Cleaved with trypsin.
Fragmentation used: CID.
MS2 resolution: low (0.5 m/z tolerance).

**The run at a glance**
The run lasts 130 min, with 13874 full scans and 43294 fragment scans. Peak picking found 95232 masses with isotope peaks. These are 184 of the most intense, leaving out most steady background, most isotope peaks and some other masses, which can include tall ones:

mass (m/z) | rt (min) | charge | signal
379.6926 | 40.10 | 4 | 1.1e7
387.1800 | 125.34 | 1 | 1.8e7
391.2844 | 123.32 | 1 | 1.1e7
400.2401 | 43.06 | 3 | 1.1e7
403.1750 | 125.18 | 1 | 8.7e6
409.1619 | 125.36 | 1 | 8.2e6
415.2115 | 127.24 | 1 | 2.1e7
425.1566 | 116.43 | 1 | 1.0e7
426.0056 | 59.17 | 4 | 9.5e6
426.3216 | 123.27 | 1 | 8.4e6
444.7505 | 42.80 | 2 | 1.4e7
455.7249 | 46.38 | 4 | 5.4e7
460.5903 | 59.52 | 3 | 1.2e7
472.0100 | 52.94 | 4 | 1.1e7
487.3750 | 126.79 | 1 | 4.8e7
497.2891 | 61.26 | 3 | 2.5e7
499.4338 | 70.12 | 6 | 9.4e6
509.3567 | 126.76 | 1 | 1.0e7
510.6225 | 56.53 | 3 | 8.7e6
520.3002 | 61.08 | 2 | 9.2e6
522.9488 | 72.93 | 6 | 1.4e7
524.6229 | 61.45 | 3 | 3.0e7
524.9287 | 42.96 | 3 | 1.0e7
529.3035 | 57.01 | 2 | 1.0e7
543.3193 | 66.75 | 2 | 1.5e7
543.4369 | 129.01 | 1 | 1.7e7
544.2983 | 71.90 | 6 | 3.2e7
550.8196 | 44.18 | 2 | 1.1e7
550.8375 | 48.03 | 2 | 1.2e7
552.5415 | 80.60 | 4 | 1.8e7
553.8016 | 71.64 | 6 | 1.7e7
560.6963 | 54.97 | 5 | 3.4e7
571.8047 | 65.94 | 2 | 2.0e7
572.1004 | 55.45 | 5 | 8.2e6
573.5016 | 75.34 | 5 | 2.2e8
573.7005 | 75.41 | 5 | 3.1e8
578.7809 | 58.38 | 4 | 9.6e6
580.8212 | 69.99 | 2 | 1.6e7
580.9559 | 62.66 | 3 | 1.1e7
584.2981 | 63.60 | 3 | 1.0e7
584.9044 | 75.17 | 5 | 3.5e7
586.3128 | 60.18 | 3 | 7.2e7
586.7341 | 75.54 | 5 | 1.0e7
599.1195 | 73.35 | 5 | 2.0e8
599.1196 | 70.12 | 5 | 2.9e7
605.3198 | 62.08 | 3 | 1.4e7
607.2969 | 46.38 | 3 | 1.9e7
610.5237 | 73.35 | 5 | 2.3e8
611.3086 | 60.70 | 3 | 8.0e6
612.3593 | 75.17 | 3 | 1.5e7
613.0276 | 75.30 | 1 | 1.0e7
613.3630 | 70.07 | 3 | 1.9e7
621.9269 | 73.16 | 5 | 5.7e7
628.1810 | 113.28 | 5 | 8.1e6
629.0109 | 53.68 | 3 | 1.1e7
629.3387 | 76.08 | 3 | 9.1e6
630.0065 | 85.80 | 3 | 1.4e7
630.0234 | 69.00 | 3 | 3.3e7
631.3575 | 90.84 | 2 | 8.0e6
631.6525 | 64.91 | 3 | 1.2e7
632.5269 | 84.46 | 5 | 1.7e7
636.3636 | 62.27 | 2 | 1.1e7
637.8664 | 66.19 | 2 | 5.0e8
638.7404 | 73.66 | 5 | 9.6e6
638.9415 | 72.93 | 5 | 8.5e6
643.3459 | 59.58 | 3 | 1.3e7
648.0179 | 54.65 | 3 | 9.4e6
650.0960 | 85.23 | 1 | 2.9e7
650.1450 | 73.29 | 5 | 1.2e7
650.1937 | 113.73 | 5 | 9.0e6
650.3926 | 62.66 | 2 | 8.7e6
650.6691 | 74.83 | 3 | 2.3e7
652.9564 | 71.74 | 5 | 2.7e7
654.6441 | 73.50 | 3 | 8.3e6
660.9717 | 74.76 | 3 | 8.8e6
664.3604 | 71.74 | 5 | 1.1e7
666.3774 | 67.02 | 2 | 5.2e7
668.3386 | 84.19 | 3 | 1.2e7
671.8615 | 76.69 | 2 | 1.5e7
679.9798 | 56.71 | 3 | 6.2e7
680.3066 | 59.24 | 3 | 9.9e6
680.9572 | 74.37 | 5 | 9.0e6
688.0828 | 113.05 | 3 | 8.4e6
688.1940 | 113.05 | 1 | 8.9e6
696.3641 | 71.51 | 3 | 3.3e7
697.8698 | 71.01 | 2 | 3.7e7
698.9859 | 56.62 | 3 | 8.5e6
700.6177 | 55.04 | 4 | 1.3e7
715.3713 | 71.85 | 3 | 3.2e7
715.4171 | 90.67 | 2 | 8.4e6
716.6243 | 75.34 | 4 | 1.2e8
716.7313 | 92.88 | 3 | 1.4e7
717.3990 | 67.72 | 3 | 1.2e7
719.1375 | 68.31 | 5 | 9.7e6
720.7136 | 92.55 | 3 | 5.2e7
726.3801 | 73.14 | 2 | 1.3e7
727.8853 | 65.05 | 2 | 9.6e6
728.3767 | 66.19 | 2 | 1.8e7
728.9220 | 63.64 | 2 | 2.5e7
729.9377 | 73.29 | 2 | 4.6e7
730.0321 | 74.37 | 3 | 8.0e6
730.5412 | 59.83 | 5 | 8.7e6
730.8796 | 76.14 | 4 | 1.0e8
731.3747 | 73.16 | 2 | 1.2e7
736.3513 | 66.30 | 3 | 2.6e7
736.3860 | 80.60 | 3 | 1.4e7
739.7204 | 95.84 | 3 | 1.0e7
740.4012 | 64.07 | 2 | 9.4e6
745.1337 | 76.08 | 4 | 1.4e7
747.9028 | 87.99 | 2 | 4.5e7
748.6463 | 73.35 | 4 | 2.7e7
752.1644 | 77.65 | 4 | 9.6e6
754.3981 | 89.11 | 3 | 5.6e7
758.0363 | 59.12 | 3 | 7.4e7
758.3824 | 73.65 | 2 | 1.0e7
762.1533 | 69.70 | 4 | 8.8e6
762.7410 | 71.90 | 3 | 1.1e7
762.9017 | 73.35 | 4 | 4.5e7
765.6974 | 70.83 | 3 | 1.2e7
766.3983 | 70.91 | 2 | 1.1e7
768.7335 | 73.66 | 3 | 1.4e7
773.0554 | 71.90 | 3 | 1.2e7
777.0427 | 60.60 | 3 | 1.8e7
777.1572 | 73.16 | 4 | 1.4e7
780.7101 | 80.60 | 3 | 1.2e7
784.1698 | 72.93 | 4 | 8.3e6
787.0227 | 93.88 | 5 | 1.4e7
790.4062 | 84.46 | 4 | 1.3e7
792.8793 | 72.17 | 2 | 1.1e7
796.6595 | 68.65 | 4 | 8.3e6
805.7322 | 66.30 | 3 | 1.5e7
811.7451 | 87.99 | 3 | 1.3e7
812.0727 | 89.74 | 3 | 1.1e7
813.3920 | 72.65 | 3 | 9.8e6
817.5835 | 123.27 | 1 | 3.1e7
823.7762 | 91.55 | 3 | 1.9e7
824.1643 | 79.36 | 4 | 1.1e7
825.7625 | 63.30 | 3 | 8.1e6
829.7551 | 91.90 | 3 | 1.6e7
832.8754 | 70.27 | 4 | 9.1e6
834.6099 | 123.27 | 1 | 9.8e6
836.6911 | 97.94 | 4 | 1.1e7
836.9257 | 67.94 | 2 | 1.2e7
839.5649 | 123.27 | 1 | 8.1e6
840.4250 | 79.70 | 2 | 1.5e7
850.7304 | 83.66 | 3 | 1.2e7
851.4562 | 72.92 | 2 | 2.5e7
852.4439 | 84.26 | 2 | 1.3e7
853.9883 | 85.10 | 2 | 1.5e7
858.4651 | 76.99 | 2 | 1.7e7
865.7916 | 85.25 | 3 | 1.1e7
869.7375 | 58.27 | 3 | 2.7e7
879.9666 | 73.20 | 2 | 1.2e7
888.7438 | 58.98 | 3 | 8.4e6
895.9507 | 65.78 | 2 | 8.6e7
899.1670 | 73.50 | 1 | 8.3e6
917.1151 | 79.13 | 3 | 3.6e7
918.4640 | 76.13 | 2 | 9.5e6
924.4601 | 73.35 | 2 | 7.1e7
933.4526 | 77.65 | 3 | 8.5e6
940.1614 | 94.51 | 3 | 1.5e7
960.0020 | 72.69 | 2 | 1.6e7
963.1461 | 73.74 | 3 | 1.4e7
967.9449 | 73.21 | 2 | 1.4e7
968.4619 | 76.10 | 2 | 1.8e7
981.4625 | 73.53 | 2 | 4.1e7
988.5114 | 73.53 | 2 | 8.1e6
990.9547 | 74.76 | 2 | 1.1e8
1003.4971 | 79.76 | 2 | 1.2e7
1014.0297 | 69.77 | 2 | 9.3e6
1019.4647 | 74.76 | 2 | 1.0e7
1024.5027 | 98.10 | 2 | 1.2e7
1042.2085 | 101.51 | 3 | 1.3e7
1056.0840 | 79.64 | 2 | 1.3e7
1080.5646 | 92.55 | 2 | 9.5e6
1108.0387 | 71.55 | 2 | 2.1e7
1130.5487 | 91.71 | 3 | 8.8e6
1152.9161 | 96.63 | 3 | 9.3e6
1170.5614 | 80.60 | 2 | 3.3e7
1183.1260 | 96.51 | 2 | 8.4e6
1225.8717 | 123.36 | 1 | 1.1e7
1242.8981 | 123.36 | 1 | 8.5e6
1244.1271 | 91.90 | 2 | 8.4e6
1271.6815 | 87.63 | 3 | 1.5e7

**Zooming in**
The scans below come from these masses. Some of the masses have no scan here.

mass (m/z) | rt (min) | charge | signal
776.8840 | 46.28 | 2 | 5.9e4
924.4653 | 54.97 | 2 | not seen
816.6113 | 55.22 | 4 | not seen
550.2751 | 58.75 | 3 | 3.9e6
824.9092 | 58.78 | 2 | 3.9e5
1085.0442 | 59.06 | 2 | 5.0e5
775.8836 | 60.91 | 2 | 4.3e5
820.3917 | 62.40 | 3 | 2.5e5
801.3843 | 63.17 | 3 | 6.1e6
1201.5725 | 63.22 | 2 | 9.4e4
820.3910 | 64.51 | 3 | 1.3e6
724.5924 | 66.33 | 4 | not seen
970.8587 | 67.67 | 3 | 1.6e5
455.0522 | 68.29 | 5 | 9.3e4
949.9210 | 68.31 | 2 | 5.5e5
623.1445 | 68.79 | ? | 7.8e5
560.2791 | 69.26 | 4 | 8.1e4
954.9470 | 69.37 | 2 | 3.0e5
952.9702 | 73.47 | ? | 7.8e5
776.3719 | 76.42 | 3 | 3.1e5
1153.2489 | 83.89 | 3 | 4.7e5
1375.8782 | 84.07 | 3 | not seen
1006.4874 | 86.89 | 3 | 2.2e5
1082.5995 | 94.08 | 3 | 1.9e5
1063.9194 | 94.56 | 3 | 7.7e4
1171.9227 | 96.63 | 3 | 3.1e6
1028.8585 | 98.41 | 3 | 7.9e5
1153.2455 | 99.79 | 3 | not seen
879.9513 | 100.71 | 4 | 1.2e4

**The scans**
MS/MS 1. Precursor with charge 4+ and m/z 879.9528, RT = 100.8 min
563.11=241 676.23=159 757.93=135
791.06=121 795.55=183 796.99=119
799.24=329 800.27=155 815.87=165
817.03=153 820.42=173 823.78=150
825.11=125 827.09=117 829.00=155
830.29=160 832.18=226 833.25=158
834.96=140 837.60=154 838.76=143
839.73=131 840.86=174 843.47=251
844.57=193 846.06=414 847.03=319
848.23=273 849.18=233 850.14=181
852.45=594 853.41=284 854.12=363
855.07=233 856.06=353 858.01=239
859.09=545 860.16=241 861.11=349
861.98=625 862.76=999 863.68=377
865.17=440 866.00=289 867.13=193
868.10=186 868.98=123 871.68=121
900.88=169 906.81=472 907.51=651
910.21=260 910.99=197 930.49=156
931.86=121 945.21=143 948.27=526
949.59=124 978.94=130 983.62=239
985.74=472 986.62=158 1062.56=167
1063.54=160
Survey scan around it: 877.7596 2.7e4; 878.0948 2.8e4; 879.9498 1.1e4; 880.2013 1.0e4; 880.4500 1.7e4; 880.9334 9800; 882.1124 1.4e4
Likeliest peptide: AEHSFAGVPC[+57.0215]GIMDQLIALLGQKGYALLIDC[+57.0215]R (prob. 90%)
Peaks accounted for: 985.74 [b28 3+] | 906.81 [y24 3+] | 846.06 [y15 2+] | 799.24 [b8] | 563.11 [y4] | 676.23 [y5] | 800.27 [b8 isotope] | 949.59 [b18 2+]

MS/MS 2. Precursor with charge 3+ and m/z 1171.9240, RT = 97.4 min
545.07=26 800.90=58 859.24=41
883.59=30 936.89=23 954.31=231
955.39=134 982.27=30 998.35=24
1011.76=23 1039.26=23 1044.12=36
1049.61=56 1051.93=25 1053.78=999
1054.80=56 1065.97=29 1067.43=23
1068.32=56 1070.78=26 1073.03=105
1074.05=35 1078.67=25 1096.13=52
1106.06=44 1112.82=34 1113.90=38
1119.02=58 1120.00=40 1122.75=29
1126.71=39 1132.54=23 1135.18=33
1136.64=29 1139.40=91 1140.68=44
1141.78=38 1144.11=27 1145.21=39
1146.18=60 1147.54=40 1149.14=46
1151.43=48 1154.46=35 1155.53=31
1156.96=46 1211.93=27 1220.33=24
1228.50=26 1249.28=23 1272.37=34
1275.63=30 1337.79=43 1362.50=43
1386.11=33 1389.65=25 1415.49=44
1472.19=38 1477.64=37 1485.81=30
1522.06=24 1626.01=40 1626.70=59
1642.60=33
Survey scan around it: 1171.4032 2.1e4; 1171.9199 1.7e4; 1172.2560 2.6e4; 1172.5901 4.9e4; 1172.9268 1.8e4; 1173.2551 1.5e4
Likeliest peptide: [+57.0215]-AATAPLLEAVDNLSAFASNPEFSSVPAQISPEGR (prob. 35%)
Peaks accounted for: 1053.78 [y10] | 954.31 [y9] | 955.39 [y9 isotope] | 1146.18 [y22 2+] | 1054.80 [y10 isotope] | 1140.68 [y11] | 1141.78 [y11 isotope]

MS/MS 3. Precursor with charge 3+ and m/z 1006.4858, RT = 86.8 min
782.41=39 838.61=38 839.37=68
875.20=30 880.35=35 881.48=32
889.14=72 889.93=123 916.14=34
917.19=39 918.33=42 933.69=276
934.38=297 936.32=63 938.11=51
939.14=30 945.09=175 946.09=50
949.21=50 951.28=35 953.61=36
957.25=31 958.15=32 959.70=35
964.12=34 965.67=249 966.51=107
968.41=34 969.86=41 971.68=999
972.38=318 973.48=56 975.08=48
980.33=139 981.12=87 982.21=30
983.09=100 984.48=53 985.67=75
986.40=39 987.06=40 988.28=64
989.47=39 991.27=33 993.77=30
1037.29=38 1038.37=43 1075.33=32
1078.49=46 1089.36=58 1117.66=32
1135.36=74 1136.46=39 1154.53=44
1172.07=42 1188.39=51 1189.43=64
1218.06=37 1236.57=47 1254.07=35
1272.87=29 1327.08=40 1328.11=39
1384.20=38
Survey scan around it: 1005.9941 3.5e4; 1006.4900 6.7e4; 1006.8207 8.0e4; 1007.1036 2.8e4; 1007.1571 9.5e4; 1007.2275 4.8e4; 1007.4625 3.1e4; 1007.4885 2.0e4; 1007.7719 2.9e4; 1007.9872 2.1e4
Likeliest peptide: [+57.0215]-FAQENELMFLETSALTGENVEEAFLK (prob. 40%)
Peaks accounted for: 1135.36 [y10] | 889.14 [b7] | 949.21 [y8] | 1078.49 [y9] | 1136.46 [y10 isotope]

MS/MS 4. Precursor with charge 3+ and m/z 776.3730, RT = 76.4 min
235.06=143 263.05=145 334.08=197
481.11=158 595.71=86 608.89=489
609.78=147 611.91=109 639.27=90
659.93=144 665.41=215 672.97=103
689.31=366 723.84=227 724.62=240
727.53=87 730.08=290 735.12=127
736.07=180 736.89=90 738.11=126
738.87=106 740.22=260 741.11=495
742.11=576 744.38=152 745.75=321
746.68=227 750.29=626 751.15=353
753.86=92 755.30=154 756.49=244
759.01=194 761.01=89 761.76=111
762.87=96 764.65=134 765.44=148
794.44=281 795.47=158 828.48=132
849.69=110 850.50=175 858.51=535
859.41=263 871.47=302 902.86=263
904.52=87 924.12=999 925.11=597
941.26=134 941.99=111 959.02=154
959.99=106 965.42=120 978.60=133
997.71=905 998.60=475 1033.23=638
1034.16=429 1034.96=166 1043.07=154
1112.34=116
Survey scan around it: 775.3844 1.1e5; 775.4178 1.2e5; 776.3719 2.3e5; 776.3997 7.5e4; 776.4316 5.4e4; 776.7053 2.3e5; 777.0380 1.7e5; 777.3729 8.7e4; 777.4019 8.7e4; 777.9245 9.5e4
Likeliest peptide: DFAFMQENQPTWKDITDLK (prob. 99%)
Peaks accounted for: 924.12 [y15 2+] | 997.71 [y16 2+] | 1033.23 [y17 2+] | 858.51 [y14 2+] | 608.89 [y10 2+] | 689.31 [y17 3+] | 730.08 [y12 2+] | 794.44 [y13 2+] | 740.22 [b6] | 334.08 [b3] | 263.05 [b2] | 235.06 [a2] | 965.42 [b8-H2O] | 672.97 [y11 2+]

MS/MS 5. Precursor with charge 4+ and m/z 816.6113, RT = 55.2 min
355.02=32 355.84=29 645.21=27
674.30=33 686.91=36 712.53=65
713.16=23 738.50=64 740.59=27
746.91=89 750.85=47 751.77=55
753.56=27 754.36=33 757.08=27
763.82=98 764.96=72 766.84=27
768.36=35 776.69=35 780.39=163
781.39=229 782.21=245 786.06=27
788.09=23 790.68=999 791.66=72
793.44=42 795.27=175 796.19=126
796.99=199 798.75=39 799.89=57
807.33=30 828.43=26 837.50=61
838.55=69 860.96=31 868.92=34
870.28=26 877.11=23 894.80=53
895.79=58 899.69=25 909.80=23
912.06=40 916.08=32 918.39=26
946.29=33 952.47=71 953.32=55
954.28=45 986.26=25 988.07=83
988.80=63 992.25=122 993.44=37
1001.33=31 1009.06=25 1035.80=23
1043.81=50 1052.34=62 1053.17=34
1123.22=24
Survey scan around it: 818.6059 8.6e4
Likeliest peptide: unassigned

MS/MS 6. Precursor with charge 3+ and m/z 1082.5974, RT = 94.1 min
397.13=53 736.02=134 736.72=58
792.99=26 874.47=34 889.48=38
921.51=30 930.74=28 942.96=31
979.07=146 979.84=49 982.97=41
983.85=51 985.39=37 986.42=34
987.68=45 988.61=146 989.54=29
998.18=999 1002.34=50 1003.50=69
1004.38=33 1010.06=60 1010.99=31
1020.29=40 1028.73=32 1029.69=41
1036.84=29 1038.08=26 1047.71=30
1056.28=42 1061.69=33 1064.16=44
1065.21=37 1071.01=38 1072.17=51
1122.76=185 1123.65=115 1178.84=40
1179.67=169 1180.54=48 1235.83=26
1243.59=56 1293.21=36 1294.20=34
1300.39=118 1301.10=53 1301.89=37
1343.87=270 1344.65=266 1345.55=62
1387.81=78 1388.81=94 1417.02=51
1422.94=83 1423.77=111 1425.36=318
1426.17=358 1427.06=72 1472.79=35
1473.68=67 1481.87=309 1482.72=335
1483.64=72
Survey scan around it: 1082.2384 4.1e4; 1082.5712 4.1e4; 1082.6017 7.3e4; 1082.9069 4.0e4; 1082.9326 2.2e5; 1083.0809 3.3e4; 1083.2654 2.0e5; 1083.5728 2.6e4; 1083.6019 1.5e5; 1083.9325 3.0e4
Likeliest peptide: [+57.0215]-LLLYSNQLTSVDSGLLSNLGALTELRLER (prob. 70%)
Peaks accounted for: 1425.36 [y26 2+] | 1481.87 [y27 2+] | 1343.87 [y25 2+] | 1122.76 [y21 2+] | 988.61 [b18 2+] | 979.07 [y18 2+] | 1300.39 [y24 2+] | 1387.81 [b12-NH3] | 1072.17 [y20 2+] | 1029.69 [y8] | 889.48 [b7] | 1028.73 [y19 2+] | 921.51 [y17 2+] | 792.99 [y14 2+]

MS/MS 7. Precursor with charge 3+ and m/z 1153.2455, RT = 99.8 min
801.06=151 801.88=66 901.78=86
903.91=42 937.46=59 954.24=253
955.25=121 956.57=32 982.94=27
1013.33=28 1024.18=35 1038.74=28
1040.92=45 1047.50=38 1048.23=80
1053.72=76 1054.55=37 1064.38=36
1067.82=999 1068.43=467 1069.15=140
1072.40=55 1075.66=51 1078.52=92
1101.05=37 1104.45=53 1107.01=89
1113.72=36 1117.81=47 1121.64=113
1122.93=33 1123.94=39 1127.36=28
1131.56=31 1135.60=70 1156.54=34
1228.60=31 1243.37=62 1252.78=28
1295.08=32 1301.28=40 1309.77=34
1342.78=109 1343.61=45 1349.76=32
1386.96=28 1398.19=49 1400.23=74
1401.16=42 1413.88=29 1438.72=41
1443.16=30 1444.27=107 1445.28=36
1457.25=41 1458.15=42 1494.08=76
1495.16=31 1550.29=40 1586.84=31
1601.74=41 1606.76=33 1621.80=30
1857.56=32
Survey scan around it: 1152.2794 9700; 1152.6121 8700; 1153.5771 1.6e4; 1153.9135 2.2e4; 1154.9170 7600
Likeliest peptide: AATAPLLEAVDN[+0.9840]LSAFASNPEFSSVPAQISPEGR (prob. 25%) or AATAPLLEAVDNLSAFASNPEFSSVPAQ[+0.9840]ISPEGR (prob. 10%) or AATAPLLEAVDNLSAFASN[+0.9840]PEFSSVPAQISPEGR (prob. 5%)
Fragments explained for the first candidate: 954.24 [y9] | 801.06 [y15 2+] | 955.25 [y9 isotope] | 1107.01 [b22-H2O 2+] | 901.78 [y17 2+] | 1438.72 [b15] | 1457.25 [b29 2+]

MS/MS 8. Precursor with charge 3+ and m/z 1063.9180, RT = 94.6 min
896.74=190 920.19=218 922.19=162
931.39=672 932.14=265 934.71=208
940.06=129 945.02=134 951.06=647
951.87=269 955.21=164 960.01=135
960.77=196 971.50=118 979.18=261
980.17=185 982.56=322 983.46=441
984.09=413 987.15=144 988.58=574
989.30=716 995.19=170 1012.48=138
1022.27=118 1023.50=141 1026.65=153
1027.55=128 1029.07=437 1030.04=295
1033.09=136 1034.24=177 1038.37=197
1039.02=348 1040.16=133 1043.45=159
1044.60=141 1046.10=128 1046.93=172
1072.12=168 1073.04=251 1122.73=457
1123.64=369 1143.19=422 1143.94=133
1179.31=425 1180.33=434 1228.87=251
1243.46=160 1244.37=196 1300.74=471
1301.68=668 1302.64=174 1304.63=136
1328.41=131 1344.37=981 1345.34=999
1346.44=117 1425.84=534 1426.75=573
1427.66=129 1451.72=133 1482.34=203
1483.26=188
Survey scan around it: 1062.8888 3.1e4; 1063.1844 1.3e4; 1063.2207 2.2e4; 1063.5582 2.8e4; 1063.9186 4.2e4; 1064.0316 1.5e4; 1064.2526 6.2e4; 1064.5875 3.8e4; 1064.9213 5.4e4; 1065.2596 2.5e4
Likeliest peptide: LLLYSN[+0.9840]QLTSVDSGLLSNLGALTELRLER (prob. 15%) or LLLYSNQLTSVDSGLLSN[+0.9840]LGALTELRLER (prob. 15%) or LLLYSNQ[+0.9840]LTSVDSGLLSNLGALTELRLER (prob. 10%)
Fragments explained for the first candidate: 1344.37 [y25 2+] | 951.06 [y26 3+] | 988.58 [y27 3+] | 1425.84 [y26 2+] | 1300.74 [y24 2+] | 1122.73 [y21 2+] | 1029.07 [y19 2+] | 1179.31 [y22 2+] | 979.18 [y18 2+] | 1482.34 [y27 2+] | 960.77 [b18 2+] | 1072.12 [y20 2+ or b21-H2O 2+] | 1243.46 [y23 2+]

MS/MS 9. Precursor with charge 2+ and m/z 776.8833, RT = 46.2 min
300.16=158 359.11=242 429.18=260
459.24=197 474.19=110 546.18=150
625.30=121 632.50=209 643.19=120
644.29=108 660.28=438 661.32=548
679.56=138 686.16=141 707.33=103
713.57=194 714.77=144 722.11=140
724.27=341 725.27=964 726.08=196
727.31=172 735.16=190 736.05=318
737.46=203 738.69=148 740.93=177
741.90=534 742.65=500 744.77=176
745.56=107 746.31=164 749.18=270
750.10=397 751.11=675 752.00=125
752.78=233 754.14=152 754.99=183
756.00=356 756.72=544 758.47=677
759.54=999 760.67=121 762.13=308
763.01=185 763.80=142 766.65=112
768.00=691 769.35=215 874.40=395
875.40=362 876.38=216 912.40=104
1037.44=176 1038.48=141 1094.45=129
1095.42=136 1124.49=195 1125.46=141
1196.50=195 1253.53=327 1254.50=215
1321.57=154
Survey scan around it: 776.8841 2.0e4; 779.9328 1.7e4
Likeliest peptide: [+57.0215]-IEESYTLNSNLGR (prob. 60%) or IE[+57.0215]ESYTLNSNLGR (prob. 10%)
Fragments explained for the first candidate: 768.00 [parent-H2O 2+] | 661.32 [b5-H2O] | 660.28 [y6] | 874.40 [y8] | 1253.53 [y11] | 429.18 [b3] | 1254.50 [y11 isotope] | 459.24 [y4] | 1124.49 [y10] | 1037.44 [y9] | 300.16 [b2] | 1321.57 [b11] | 546.18 [y5] | 1125.46 [y10 isotope] | 1038.48 [y9 isotope] | 1094.45 [b9] | 643.19 [y6-NH3]

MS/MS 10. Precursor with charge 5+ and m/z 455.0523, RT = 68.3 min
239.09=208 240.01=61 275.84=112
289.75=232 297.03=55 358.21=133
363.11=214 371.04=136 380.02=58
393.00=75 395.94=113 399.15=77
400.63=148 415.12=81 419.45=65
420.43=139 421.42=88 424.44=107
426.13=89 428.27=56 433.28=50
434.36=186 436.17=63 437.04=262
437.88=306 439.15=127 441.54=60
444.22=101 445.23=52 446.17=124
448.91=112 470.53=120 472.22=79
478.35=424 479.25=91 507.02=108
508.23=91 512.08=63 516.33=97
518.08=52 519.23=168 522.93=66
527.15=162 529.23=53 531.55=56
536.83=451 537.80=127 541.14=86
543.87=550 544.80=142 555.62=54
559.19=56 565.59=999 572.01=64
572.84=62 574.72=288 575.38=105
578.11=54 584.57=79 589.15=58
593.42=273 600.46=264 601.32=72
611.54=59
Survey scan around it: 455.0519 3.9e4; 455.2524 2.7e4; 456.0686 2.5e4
Likeliest peptide: [+57.0215]-VHNVAFAFELMLDGGLKKPK (prob. 35%)
Peaks accounted for: 565.59 [y15 3+] | 543.87 [y10 2+] | 536.83 [b9 2+] | 478.35 [y9 2+] | 593.42 [b10 2+] | 600.46 [y11 2+] | 289.75 [b5 2+]

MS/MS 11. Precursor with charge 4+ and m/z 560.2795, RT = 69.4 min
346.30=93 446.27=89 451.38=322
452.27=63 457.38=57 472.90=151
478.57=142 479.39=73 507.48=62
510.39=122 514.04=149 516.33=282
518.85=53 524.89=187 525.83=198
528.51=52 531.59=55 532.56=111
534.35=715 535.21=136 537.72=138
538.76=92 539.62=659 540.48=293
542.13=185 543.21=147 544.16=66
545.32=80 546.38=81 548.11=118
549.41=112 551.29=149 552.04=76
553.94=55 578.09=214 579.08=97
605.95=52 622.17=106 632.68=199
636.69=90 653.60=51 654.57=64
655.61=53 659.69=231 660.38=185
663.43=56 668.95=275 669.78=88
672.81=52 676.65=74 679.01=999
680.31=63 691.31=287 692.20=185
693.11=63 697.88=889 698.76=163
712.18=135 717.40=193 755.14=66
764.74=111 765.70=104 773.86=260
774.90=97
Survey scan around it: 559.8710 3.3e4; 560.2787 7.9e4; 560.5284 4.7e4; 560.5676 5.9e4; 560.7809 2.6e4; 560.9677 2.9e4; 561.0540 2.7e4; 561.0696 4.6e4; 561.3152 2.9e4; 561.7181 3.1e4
Likeliest peptide: none found

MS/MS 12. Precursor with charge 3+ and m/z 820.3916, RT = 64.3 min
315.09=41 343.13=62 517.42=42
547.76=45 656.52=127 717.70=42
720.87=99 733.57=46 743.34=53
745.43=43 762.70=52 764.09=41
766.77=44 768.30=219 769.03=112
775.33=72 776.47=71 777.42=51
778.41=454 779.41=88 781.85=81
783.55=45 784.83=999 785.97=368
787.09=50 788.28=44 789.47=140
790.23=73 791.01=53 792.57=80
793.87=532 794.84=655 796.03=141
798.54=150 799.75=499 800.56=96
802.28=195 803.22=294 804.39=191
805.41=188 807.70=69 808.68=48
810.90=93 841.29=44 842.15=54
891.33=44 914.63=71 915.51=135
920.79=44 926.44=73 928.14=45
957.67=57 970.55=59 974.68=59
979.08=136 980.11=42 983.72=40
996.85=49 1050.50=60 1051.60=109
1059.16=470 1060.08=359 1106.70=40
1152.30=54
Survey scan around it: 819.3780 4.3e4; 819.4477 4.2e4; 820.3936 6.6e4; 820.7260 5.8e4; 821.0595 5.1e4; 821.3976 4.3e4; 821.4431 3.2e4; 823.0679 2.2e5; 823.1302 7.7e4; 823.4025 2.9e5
Likeliest peptide: [+57.0215]-VWC[+57.0215]QFLQEGC[+57.0215]HPLVTSAVDR (prob. 85%)
Peaks accounted for: 784.83 [y14 2+] | 1059.16 [y18 2+] | 778.41 [b5] | 979.08 [y17 2+] | 656.52 [y12 2+] | 720.87 [y13 2+] | 779.41 [b5 isotope] | 343.13 [b2] | 957.67 [y9] | 1152.30 [y19 2+] | 547.76 [y10 2+] | 891.33 [b6] | 315.09 [a2]

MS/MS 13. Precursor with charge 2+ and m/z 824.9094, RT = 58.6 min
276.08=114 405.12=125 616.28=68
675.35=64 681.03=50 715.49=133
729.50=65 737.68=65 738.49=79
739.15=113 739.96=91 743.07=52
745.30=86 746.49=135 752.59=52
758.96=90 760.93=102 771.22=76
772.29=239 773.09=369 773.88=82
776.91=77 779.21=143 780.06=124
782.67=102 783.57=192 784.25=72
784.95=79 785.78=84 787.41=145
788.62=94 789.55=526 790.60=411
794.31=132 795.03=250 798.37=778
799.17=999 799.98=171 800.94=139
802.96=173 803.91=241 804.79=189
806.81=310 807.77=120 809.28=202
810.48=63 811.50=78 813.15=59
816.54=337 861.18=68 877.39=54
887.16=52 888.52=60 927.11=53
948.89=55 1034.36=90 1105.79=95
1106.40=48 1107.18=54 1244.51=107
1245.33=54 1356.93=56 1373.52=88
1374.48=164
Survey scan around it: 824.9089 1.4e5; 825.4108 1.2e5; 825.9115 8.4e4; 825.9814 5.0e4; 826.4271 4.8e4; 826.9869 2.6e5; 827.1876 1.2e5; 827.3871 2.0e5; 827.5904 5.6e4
Likeliest peptide: C[+57.0215]NPLLFDLRDETR (prob. 99%)
Peaks accounted for: 789.55 [y6] | 772.29 [y6-NH3] | 1374.48 [y11] | 405.12 [y3] | 276.08 [y2] | 1244.51 [b10] | 1034.36 [y8-NH3] | 1373.52 [b11] | 745.30 [b6] | 771.22 [y6-H2O] | 1245.33 [b10 isotope]

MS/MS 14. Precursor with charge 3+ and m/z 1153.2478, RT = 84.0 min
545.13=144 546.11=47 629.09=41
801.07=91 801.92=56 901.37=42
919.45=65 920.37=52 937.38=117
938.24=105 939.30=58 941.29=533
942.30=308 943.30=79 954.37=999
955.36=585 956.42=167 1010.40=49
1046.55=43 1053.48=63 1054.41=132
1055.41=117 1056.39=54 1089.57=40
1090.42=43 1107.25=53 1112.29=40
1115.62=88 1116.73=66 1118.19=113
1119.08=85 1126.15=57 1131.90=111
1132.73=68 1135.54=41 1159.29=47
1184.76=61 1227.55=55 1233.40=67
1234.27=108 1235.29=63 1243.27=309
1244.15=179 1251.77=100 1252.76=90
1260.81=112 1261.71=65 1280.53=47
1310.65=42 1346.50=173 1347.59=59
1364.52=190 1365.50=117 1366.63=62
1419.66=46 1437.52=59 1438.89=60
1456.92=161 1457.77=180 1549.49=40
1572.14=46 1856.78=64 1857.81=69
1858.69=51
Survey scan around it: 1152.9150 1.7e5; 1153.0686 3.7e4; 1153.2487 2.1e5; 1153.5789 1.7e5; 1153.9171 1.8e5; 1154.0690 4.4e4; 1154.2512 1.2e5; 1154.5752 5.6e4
Likeliest peptide: AATAPLLEAVDNLSAFASNPEFSSVPAQISPEGR with an M+1 precursor (prob. 85%)
Peaks accounted for: 954.37 [y9] | 955.36 [y9 isotope] | 1243.27 [b25-H2O 2+] | 1457.77 [y28-H2O 2+] | 1456.92 [b29 2+] | 545.13 [y5] | 1260.81 [y24 2+] | 801.07 [y15 2+] | 1115.62 [b22 2+] | 1857.81 [b19 isotope] | 919.45 [b10-H2O] | 1856.78 [b19] | 1053.48 [y10] | 1437.52 [b15] | 1227.55 [y12] | 1010.40 [y19 2+] | 546.11 [y5 isotope] | 1419.66 [b15-H2O] | 901.37 [y17 2+] | 1089.57 [y21 2+]

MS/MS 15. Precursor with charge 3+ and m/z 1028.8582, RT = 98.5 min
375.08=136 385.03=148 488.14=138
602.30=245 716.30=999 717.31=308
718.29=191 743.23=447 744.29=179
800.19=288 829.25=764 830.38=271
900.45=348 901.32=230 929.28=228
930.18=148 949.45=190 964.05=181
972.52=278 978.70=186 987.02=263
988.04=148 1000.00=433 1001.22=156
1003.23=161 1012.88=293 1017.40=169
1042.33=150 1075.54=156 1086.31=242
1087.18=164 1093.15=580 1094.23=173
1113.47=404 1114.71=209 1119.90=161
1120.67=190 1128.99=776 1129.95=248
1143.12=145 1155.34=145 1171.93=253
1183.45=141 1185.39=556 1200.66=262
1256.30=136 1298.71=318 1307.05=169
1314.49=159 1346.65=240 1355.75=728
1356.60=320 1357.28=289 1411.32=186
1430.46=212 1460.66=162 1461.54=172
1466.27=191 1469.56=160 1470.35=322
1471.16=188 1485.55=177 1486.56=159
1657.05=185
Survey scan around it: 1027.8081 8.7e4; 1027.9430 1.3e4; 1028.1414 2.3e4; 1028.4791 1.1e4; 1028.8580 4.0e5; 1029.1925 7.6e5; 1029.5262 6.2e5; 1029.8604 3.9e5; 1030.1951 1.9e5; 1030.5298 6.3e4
Likeliest peptide: [+57.0215]-LTLSGDVGELASGDLGLDDLDAALNNLEVK (prob. 70%)
Peaks accounted for: 716.30 [y6] | 1128.99 [b23 2+] | 829.25 [y7] | 1355.75 [b27 2+] | 1093.15 [b22 2+] | 1185.39 [b24 2+] | 743.23 [b7 or b15 2+] | 1000.00 [b20 2+] | 1113.47 [b11] | 900.45 [y8] | 717.31 [y6 isotope] | 800.19 [b8 or y15 2+] | 830.38 [y7 isotope] | 1200.66 [b12] | 1171.93 [y23 2+] | 602.30 [y5] | 1086.31 [y10] | 1346.65 [b27-H2O 2+] | 901.32 [y8 isotope] | 929.28 [b9] | 1411.32 [b28-H2O 2+] | 1485.55 [b15] | 1307.05 [y26 2+] | 1087.18 [y10 isotope] | 1460.66 [b29-H2O 2+] | 1469.56 [b29 2+] | 1314.49 [y12] | 1486.56 [b15 isotope] | 1042.33 [b10] | 930.18 [b9 isotope] | 385.03 [b3] | 1143.12 [y22 2+] | 488.14 [y4] | 375.08 [y3]

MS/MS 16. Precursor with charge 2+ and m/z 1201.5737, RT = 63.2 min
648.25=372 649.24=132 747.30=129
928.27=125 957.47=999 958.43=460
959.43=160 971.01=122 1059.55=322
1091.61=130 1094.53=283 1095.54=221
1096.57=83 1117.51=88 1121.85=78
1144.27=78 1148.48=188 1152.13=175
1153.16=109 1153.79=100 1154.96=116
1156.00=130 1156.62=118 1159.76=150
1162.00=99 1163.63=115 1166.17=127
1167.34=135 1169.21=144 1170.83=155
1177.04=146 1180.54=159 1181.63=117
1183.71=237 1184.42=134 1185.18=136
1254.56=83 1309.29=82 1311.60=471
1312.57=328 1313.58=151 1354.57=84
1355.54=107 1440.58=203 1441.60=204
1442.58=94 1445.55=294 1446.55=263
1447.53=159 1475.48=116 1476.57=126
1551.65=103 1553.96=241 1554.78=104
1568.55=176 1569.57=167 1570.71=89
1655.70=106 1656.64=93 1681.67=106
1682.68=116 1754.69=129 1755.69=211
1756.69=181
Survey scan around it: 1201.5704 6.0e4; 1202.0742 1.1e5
Likeliest peptide: VWC[+57.0215]QFLQEGC[+57.0215]HPLVTSAVDR (prob. 99%)
Peaks accounted for: 957.47 [y9] | 1311.60 [y12] | 958.43 [y9 isotope] | 648.25 [y6] | 1312.57 [y12 isotope] | 1445.55 [b11] | 1094.53 [y10] | 1446.55 [b11 isotope] | 1095.54 [y10 isotope] | 1441.60 [y13 isotope] | 1440.58 [y13] | 1148.48 [b9] | 1568.55 [y14] | 1152.13 [y19 2+] | 1569.57 [y14 isotope] | 649.24 [y6 isotope] | 1754.69 [b14] | 747.30 [y7] | 1682.68 [y15 isotope] | 1655.70 [b13] | 1681.67 [y15] | 1551.65 [y14-NH3] | 1656.64 [b13 isotope] | 1254.56 [y11]

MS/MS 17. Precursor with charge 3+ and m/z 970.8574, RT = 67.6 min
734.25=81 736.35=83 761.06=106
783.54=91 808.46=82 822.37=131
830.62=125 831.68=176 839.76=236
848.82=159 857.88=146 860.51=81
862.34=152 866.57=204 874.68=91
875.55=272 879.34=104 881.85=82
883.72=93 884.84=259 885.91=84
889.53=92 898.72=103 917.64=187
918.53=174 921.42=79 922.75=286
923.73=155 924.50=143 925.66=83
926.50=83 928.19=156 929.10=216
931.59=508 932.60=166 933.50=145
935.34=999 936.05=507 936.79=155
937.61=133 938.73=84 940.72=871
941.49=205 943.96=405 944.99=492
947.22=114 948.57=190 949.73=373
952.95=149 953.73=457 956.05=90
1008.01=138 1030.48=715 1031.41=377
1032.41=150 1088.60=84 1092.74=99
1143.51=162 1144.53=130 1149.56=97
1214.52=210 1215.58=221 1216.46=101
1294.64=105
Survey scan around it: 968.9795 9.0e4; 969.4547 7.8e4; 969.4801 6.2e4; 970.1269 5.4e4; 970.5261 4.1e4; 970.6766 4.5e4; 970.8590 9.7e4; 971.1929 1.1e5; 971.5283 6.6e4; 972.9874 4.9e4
Likeliest peptide: QTVNRGPGLGSTQGQTIALPAQGLIEFR with an M+1 precursor (prob. 75%)
Peaks accounted for: 940.72 [b19 2+] | 1030.48 [y9] | 931.59 [b19-H2O 2+] | 1031.41 [y9 isotope] | 1214.52 [y11] | 1143.51 [y10] | 862.34 [y7] | 1144.53 [y10 isotope] | 1294.64 [b26 2+] | 1088.60 [b22 2+] | 734.25 [y6]

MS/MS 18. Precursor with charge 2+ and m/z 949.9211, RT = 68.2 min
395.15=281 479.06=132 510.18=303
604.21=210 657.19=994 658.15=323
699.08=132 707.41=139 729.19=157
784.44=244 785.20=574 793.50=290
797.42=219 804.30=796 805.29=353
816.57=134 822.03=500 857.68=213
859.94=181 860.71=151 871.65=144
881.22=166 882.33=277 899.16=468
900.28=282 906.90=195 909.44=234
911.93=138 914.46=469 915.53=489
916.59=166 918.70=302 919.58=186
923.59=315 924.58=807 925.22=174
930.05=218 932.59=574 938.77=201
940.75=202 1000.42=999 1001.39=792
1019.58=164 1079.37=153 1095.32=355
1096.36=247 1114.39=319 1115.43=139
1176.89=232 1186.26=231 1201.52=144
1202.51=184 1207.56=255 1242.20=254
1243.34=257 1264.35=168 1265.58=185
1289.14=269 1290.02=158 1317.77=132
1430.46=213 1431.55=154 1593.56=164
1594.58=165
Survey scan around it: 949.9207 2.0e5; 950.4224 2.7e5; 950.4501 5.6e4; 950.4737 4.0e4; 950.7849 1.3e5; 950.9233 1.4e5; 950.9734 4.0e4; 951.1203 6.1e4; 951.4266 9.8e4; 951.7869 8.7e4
Likeliest peptide: [+57.0215]-FTYDNSNPVFFDGYR (prob. 70%)
Peaks accounted for: 1000.42 [y8] | 657.19 [y5] | 804.30 [y6] | 1001.39 [y8 isotope] | 785.20 [b6] | 899.16 [b7] | 1095.32 [b9] | 805.29 [y6 isotope] | 658.15 [y5 isotope] | 1114.39 [y9] | 510.18 [y4] | 900.28 [b7 isotope] | 395.15 [y3] | 882.33 [b7-NH3] | 1096.36 [b9 isotope] | 797.42 [y13 2+] | 1430.46 [y12] | 940.75 [parent-H2O 2+] | 881.22 [b7-H2O] | 1594.58 [y13 isotope] | 1593.56 [y13] | 1431.55 [y12 isotope] | 1201.52 [y10] | 1115.43 [y9 isotope]

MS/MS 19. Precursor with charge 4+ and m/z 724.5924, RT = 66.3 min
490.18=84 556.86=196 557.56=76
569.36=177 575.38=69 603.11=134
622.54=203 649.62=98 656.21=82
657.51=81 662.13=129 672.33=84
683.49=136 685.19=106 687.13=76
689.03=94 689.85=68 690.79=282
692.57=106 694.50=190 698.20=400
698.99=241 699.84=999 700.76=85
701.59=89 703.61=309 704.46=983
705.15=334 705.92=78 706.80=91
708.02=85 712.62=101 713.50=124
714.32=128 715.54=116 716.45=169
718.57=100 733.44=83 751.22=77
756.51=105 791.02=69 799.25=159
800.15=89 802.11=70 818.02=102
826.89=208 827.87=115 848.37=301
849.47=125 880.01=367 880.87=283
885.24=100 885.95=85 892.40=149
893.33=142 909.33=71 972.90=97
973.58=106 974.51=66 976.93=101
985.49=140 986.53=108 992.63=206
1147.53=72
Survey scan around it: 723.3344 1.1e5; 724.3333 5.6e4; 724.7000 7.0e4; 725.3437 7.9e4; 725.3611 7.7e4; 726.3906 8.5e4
Likeliest peptide: RDVNEAIQWMEEKEPQLTSEDYGK (prob. 90%)
Peaks accounted for: 699.84 [b17 3+] | 698.20 [y6] | 880.01 [b14 2+] | 826.89 [y14 2+] | 992.63 [b16 2+] | 622.54 [b10 2+] | 556.86 [b9 2+] | 799.25 [y7] | 985.49 [y16 2+] | 685.19 [b6] | 800.15 [y7 isotope] | 751.22 [b12 2+] | 687.13 [b11 2+] | 909.33 [b8-NH3]

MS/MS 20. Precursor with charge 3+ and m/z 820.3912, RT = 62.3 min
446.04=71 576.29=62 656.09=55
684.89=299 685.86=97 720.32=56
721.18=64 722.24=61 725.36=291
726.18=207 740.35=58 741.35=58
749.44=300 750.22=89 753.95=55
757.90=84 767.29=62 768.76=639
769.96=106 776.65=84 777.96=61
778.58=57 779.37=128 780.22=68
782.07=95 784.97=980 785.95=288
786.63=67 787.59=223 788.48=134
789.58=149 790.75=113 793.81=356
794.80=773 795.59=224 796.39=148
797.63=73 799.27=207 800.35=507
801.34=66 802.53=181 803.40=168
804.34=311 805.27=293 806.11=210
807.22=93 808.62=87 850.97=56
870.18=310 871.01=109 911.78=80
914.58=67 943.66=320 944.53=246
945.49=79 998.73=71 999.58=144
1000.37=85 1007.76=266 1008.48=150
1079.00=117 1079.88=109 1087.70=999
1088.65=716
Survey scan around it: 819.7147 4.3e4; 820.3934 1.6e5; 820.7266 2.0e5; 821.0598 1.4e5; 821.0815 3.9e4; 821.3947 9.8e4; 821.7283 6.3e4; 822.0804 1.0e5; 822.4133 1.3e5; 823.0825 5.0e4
Likeliest peptide: unknown

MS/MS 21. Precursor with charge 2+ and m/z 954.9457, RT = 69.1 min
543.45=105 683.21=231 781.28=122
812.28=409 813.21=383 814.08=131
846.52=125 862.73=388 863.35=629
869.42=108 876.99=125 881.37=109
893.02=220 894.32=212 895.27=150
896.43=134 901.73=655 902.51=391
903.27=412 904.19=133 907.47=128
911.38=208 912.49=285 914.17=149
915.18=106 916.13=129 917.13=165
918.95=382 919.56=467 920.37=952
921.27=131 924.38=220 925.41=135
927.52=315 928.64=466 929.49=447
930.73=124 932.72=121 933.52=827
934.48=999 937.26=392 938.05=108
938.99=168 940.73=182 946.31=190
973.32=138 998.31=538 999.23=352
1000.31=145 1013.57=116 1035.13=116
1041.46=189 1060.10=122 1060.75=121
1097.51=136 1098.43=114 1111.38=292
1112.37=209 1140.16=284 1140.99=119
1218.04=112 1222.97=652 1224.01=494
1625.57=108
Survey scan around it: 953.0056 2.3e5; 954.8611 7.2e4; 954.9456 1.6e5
Likeliest peptide: AIVGN[+0.9840]NDLLWEDYEEK (prob. 45%) or AIVGNN[+0.9840]DLLWEDYEEK (prob. 40%)
Fragments explained for the first candidate: 863.35 [y14 2+] | 998.31 [y7] | 919.56 [y15 2+] | 812.28 [y6] | 999.23 [y7 isotope] | 1111.38 [y8] | 683.21 [y5] | 894.32 [b9-NH3] | 1112.37 [y8 isotope] | 911.38 [b9] | 895.27 [b9-NH3 isotope] | 1097.51 [b10] | 781.28 [b8-NH3] | 1098.43 [b10 isotope] | 1625.57 [y13]

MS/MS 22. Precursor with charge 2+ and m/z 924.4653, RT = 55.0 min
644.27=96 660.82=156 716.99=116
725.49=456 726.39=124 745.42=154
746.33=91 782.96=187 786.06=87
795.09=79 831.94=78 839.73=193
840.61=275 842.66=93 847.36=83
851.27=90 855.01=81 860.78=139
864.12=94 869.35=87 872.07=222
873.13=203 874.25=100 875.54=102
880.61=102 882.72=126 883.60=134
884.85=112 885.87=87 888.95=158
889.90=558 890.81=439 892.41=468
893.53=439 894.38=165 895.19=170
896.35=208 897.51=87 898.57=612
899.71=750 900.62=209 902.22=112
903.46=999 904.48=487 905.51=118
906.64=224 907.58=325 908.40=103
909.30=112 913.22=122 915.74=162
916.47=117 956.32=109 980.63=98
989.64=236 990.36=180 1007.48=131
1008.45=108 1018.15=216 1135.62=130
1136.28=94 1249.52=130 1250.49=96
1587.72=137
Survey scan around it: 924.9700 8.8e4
Likeliest peptide: GLIDEANQDFTNRINK (prob. 99%)
Peaks accounted for: 892.41 [y7] | 725.49 [y12 2+] | 782.96 [y13 2+] | 915.74 [parent-H2O 2+] | 660.82 [y11 2+] | 745.42 [y6] | 1587.72 [b14] | 1007.48 [y8] | 1249.52 [y10] | 1135.62 [y9] | 956.32 [b9] | 875.54 [y7-NH3] | 644.27 [y5] | 1250.49 [y10 isotope] | 746.33 [y6 isotope]

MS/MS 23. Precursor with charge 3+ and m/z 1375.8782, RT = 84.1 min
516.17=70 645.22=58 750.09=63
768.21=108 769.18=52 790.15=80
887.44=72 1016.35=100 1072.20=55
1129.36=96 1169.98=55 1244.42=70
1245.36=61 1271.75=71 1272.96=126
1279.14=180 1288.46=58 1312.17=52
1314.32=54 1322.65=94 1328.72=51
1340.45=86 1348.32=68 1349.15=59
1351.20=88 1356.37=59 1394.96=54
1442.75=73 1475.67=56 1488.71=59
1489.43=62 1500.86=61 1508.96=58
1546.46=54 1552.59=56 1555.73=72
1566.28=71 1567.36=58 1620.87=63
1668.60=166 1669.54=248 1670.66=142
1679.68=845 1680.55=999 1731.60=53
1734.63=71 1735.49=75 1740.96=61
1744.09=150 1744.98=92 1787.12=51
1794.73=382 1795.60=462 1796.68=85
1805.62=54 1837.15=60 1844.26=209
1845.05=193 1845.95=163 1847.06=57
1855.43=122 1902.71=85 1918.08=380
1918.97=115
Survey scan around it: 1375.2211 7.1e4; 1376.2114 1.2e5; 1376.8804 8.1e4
Likeliest peptide: YQFVTEPEDEEDEEDEEEEEDDEDLEELEVLER, carrying a sodium ion in place of a proton (+21.982 Da) at an undetermined site (prob. 90%)
Peaks accounted for: 1679.68 [y27 2+] | 1794.73 [y29 2+] | 1918.08 [y31 2+] | 1844.26 [y30 2+] | 1744.09 [y28 2+] | 1855.43 [b15 or b30 2+] | 768.21 [b6] | 1016.35 [y8] | 1129.36 [y9] | 1322.65 [y21 2+] | 1902.71 [b31-H2O 2+] | 887.44 [y7] | 1566.28 [y25 2+] | 516.17 [y4] | 1244.42 [y10] | 750.09 [b6-H2O] | 1740.96 [b28 2+] | 1245.36 [y10 isotope] | 1488.71 [y12] | 645.22 [y5] | 1508.96 [y24 2+] | 1805.62 [b29 2+] | 1546.46 [b25-H2O 2+] | 769.18 [b6 isotope]

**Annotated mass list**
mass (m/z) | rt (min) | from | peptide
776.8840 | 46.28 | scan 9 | [+57.0215]-IEESYTLNSNLGR (uncertain)
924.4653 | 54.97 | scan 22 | GLIDEANQDFTNRINK
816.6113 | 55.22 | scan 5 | unknown
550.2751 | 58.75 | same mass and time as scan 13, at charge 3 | C[+57.0215]NPLLFDLRDETR
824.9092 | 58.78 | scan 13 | C[+57.0215]NPLLFDLRDETR
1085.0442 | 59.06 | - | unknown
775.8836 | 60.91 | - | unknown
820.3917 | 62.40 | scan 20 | unknown
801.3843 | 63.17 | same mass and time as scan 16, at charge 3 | VWC[+57.0215]QFLQEGC[+57.0215]HPLVTSAVDR
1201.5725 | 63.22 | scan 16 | VWC[+57.0215]QFLQEGC[+57.0215]HPLVTSAVDR
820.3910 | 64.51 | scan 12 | [+57.0215]-VWC[+57.0215]QFLQEGC[+57.0215]HPLVTSAVDR
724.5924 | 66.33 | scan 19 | RDVNEAIQWMEEKEPQLTSEDYGK
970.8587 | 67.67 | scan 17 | QTVNRGPGLGSTQGQTIALPAQGLIEFR with an M+1 precursor (uncertain)
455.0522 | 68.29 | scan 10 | [+57.0215]-VHNVAFAFELMLDGGLKKPK (only a guess)
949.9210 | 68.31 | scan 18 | [+57.0215]-FTYDNSNPVFFDGYR (uncertain)
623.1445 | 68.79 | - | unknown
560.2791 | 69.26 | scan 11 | unknown
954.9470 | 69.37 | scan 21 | AIVGN[+0.9840]NDLLWEDYEEK (site uncertain)
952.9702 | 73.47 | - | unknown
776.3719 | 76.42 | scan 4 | DFAFMQENQPTWKDITDLK
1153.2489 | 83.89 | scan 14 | AATAPLLEAVDNLSAFASNPEFSSVPAQISPEGR with an M+1 precursor
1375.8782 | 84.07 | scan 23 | YQFVTEPEDEEDEEDEEEEEDDEDLEELEVLER with a sodium ion in place of a proton (+21.982 Da); the site is not settled
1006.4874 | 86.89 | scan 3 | [+57.0215]-FAQENELMFLETSALTGENVEEAFLK (only a guess)
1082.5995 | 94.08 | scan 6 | [+57.0215]-LLLYSNQLTSVDSGLLSNLGALTELRLER (uncertain)
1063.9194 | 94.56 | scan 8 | LLLYSN[+0.9840]QLTSVDSGLLSNLGALTELRLER (only a guess)
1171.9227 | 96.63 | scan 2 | [+57.0215]-AATAPLLEAVDNLSAFASNPEFSSVPAQISPEGR (only a guess)
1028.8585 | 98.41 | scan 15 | [+57.0215]-LTLSGDVGELASGDLGLDDLDAALNNLEVK (uncertain)
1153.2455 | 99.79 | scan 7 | AATAPLLEAVDN[+0.9840]LSAFASNPEFSSVPAQISPEGR (only a guess)
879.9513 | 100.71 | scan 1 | AEHSFAGVPC[+57.0215]GIMDQLIALLGQKGYALLIDC[+57.0215]R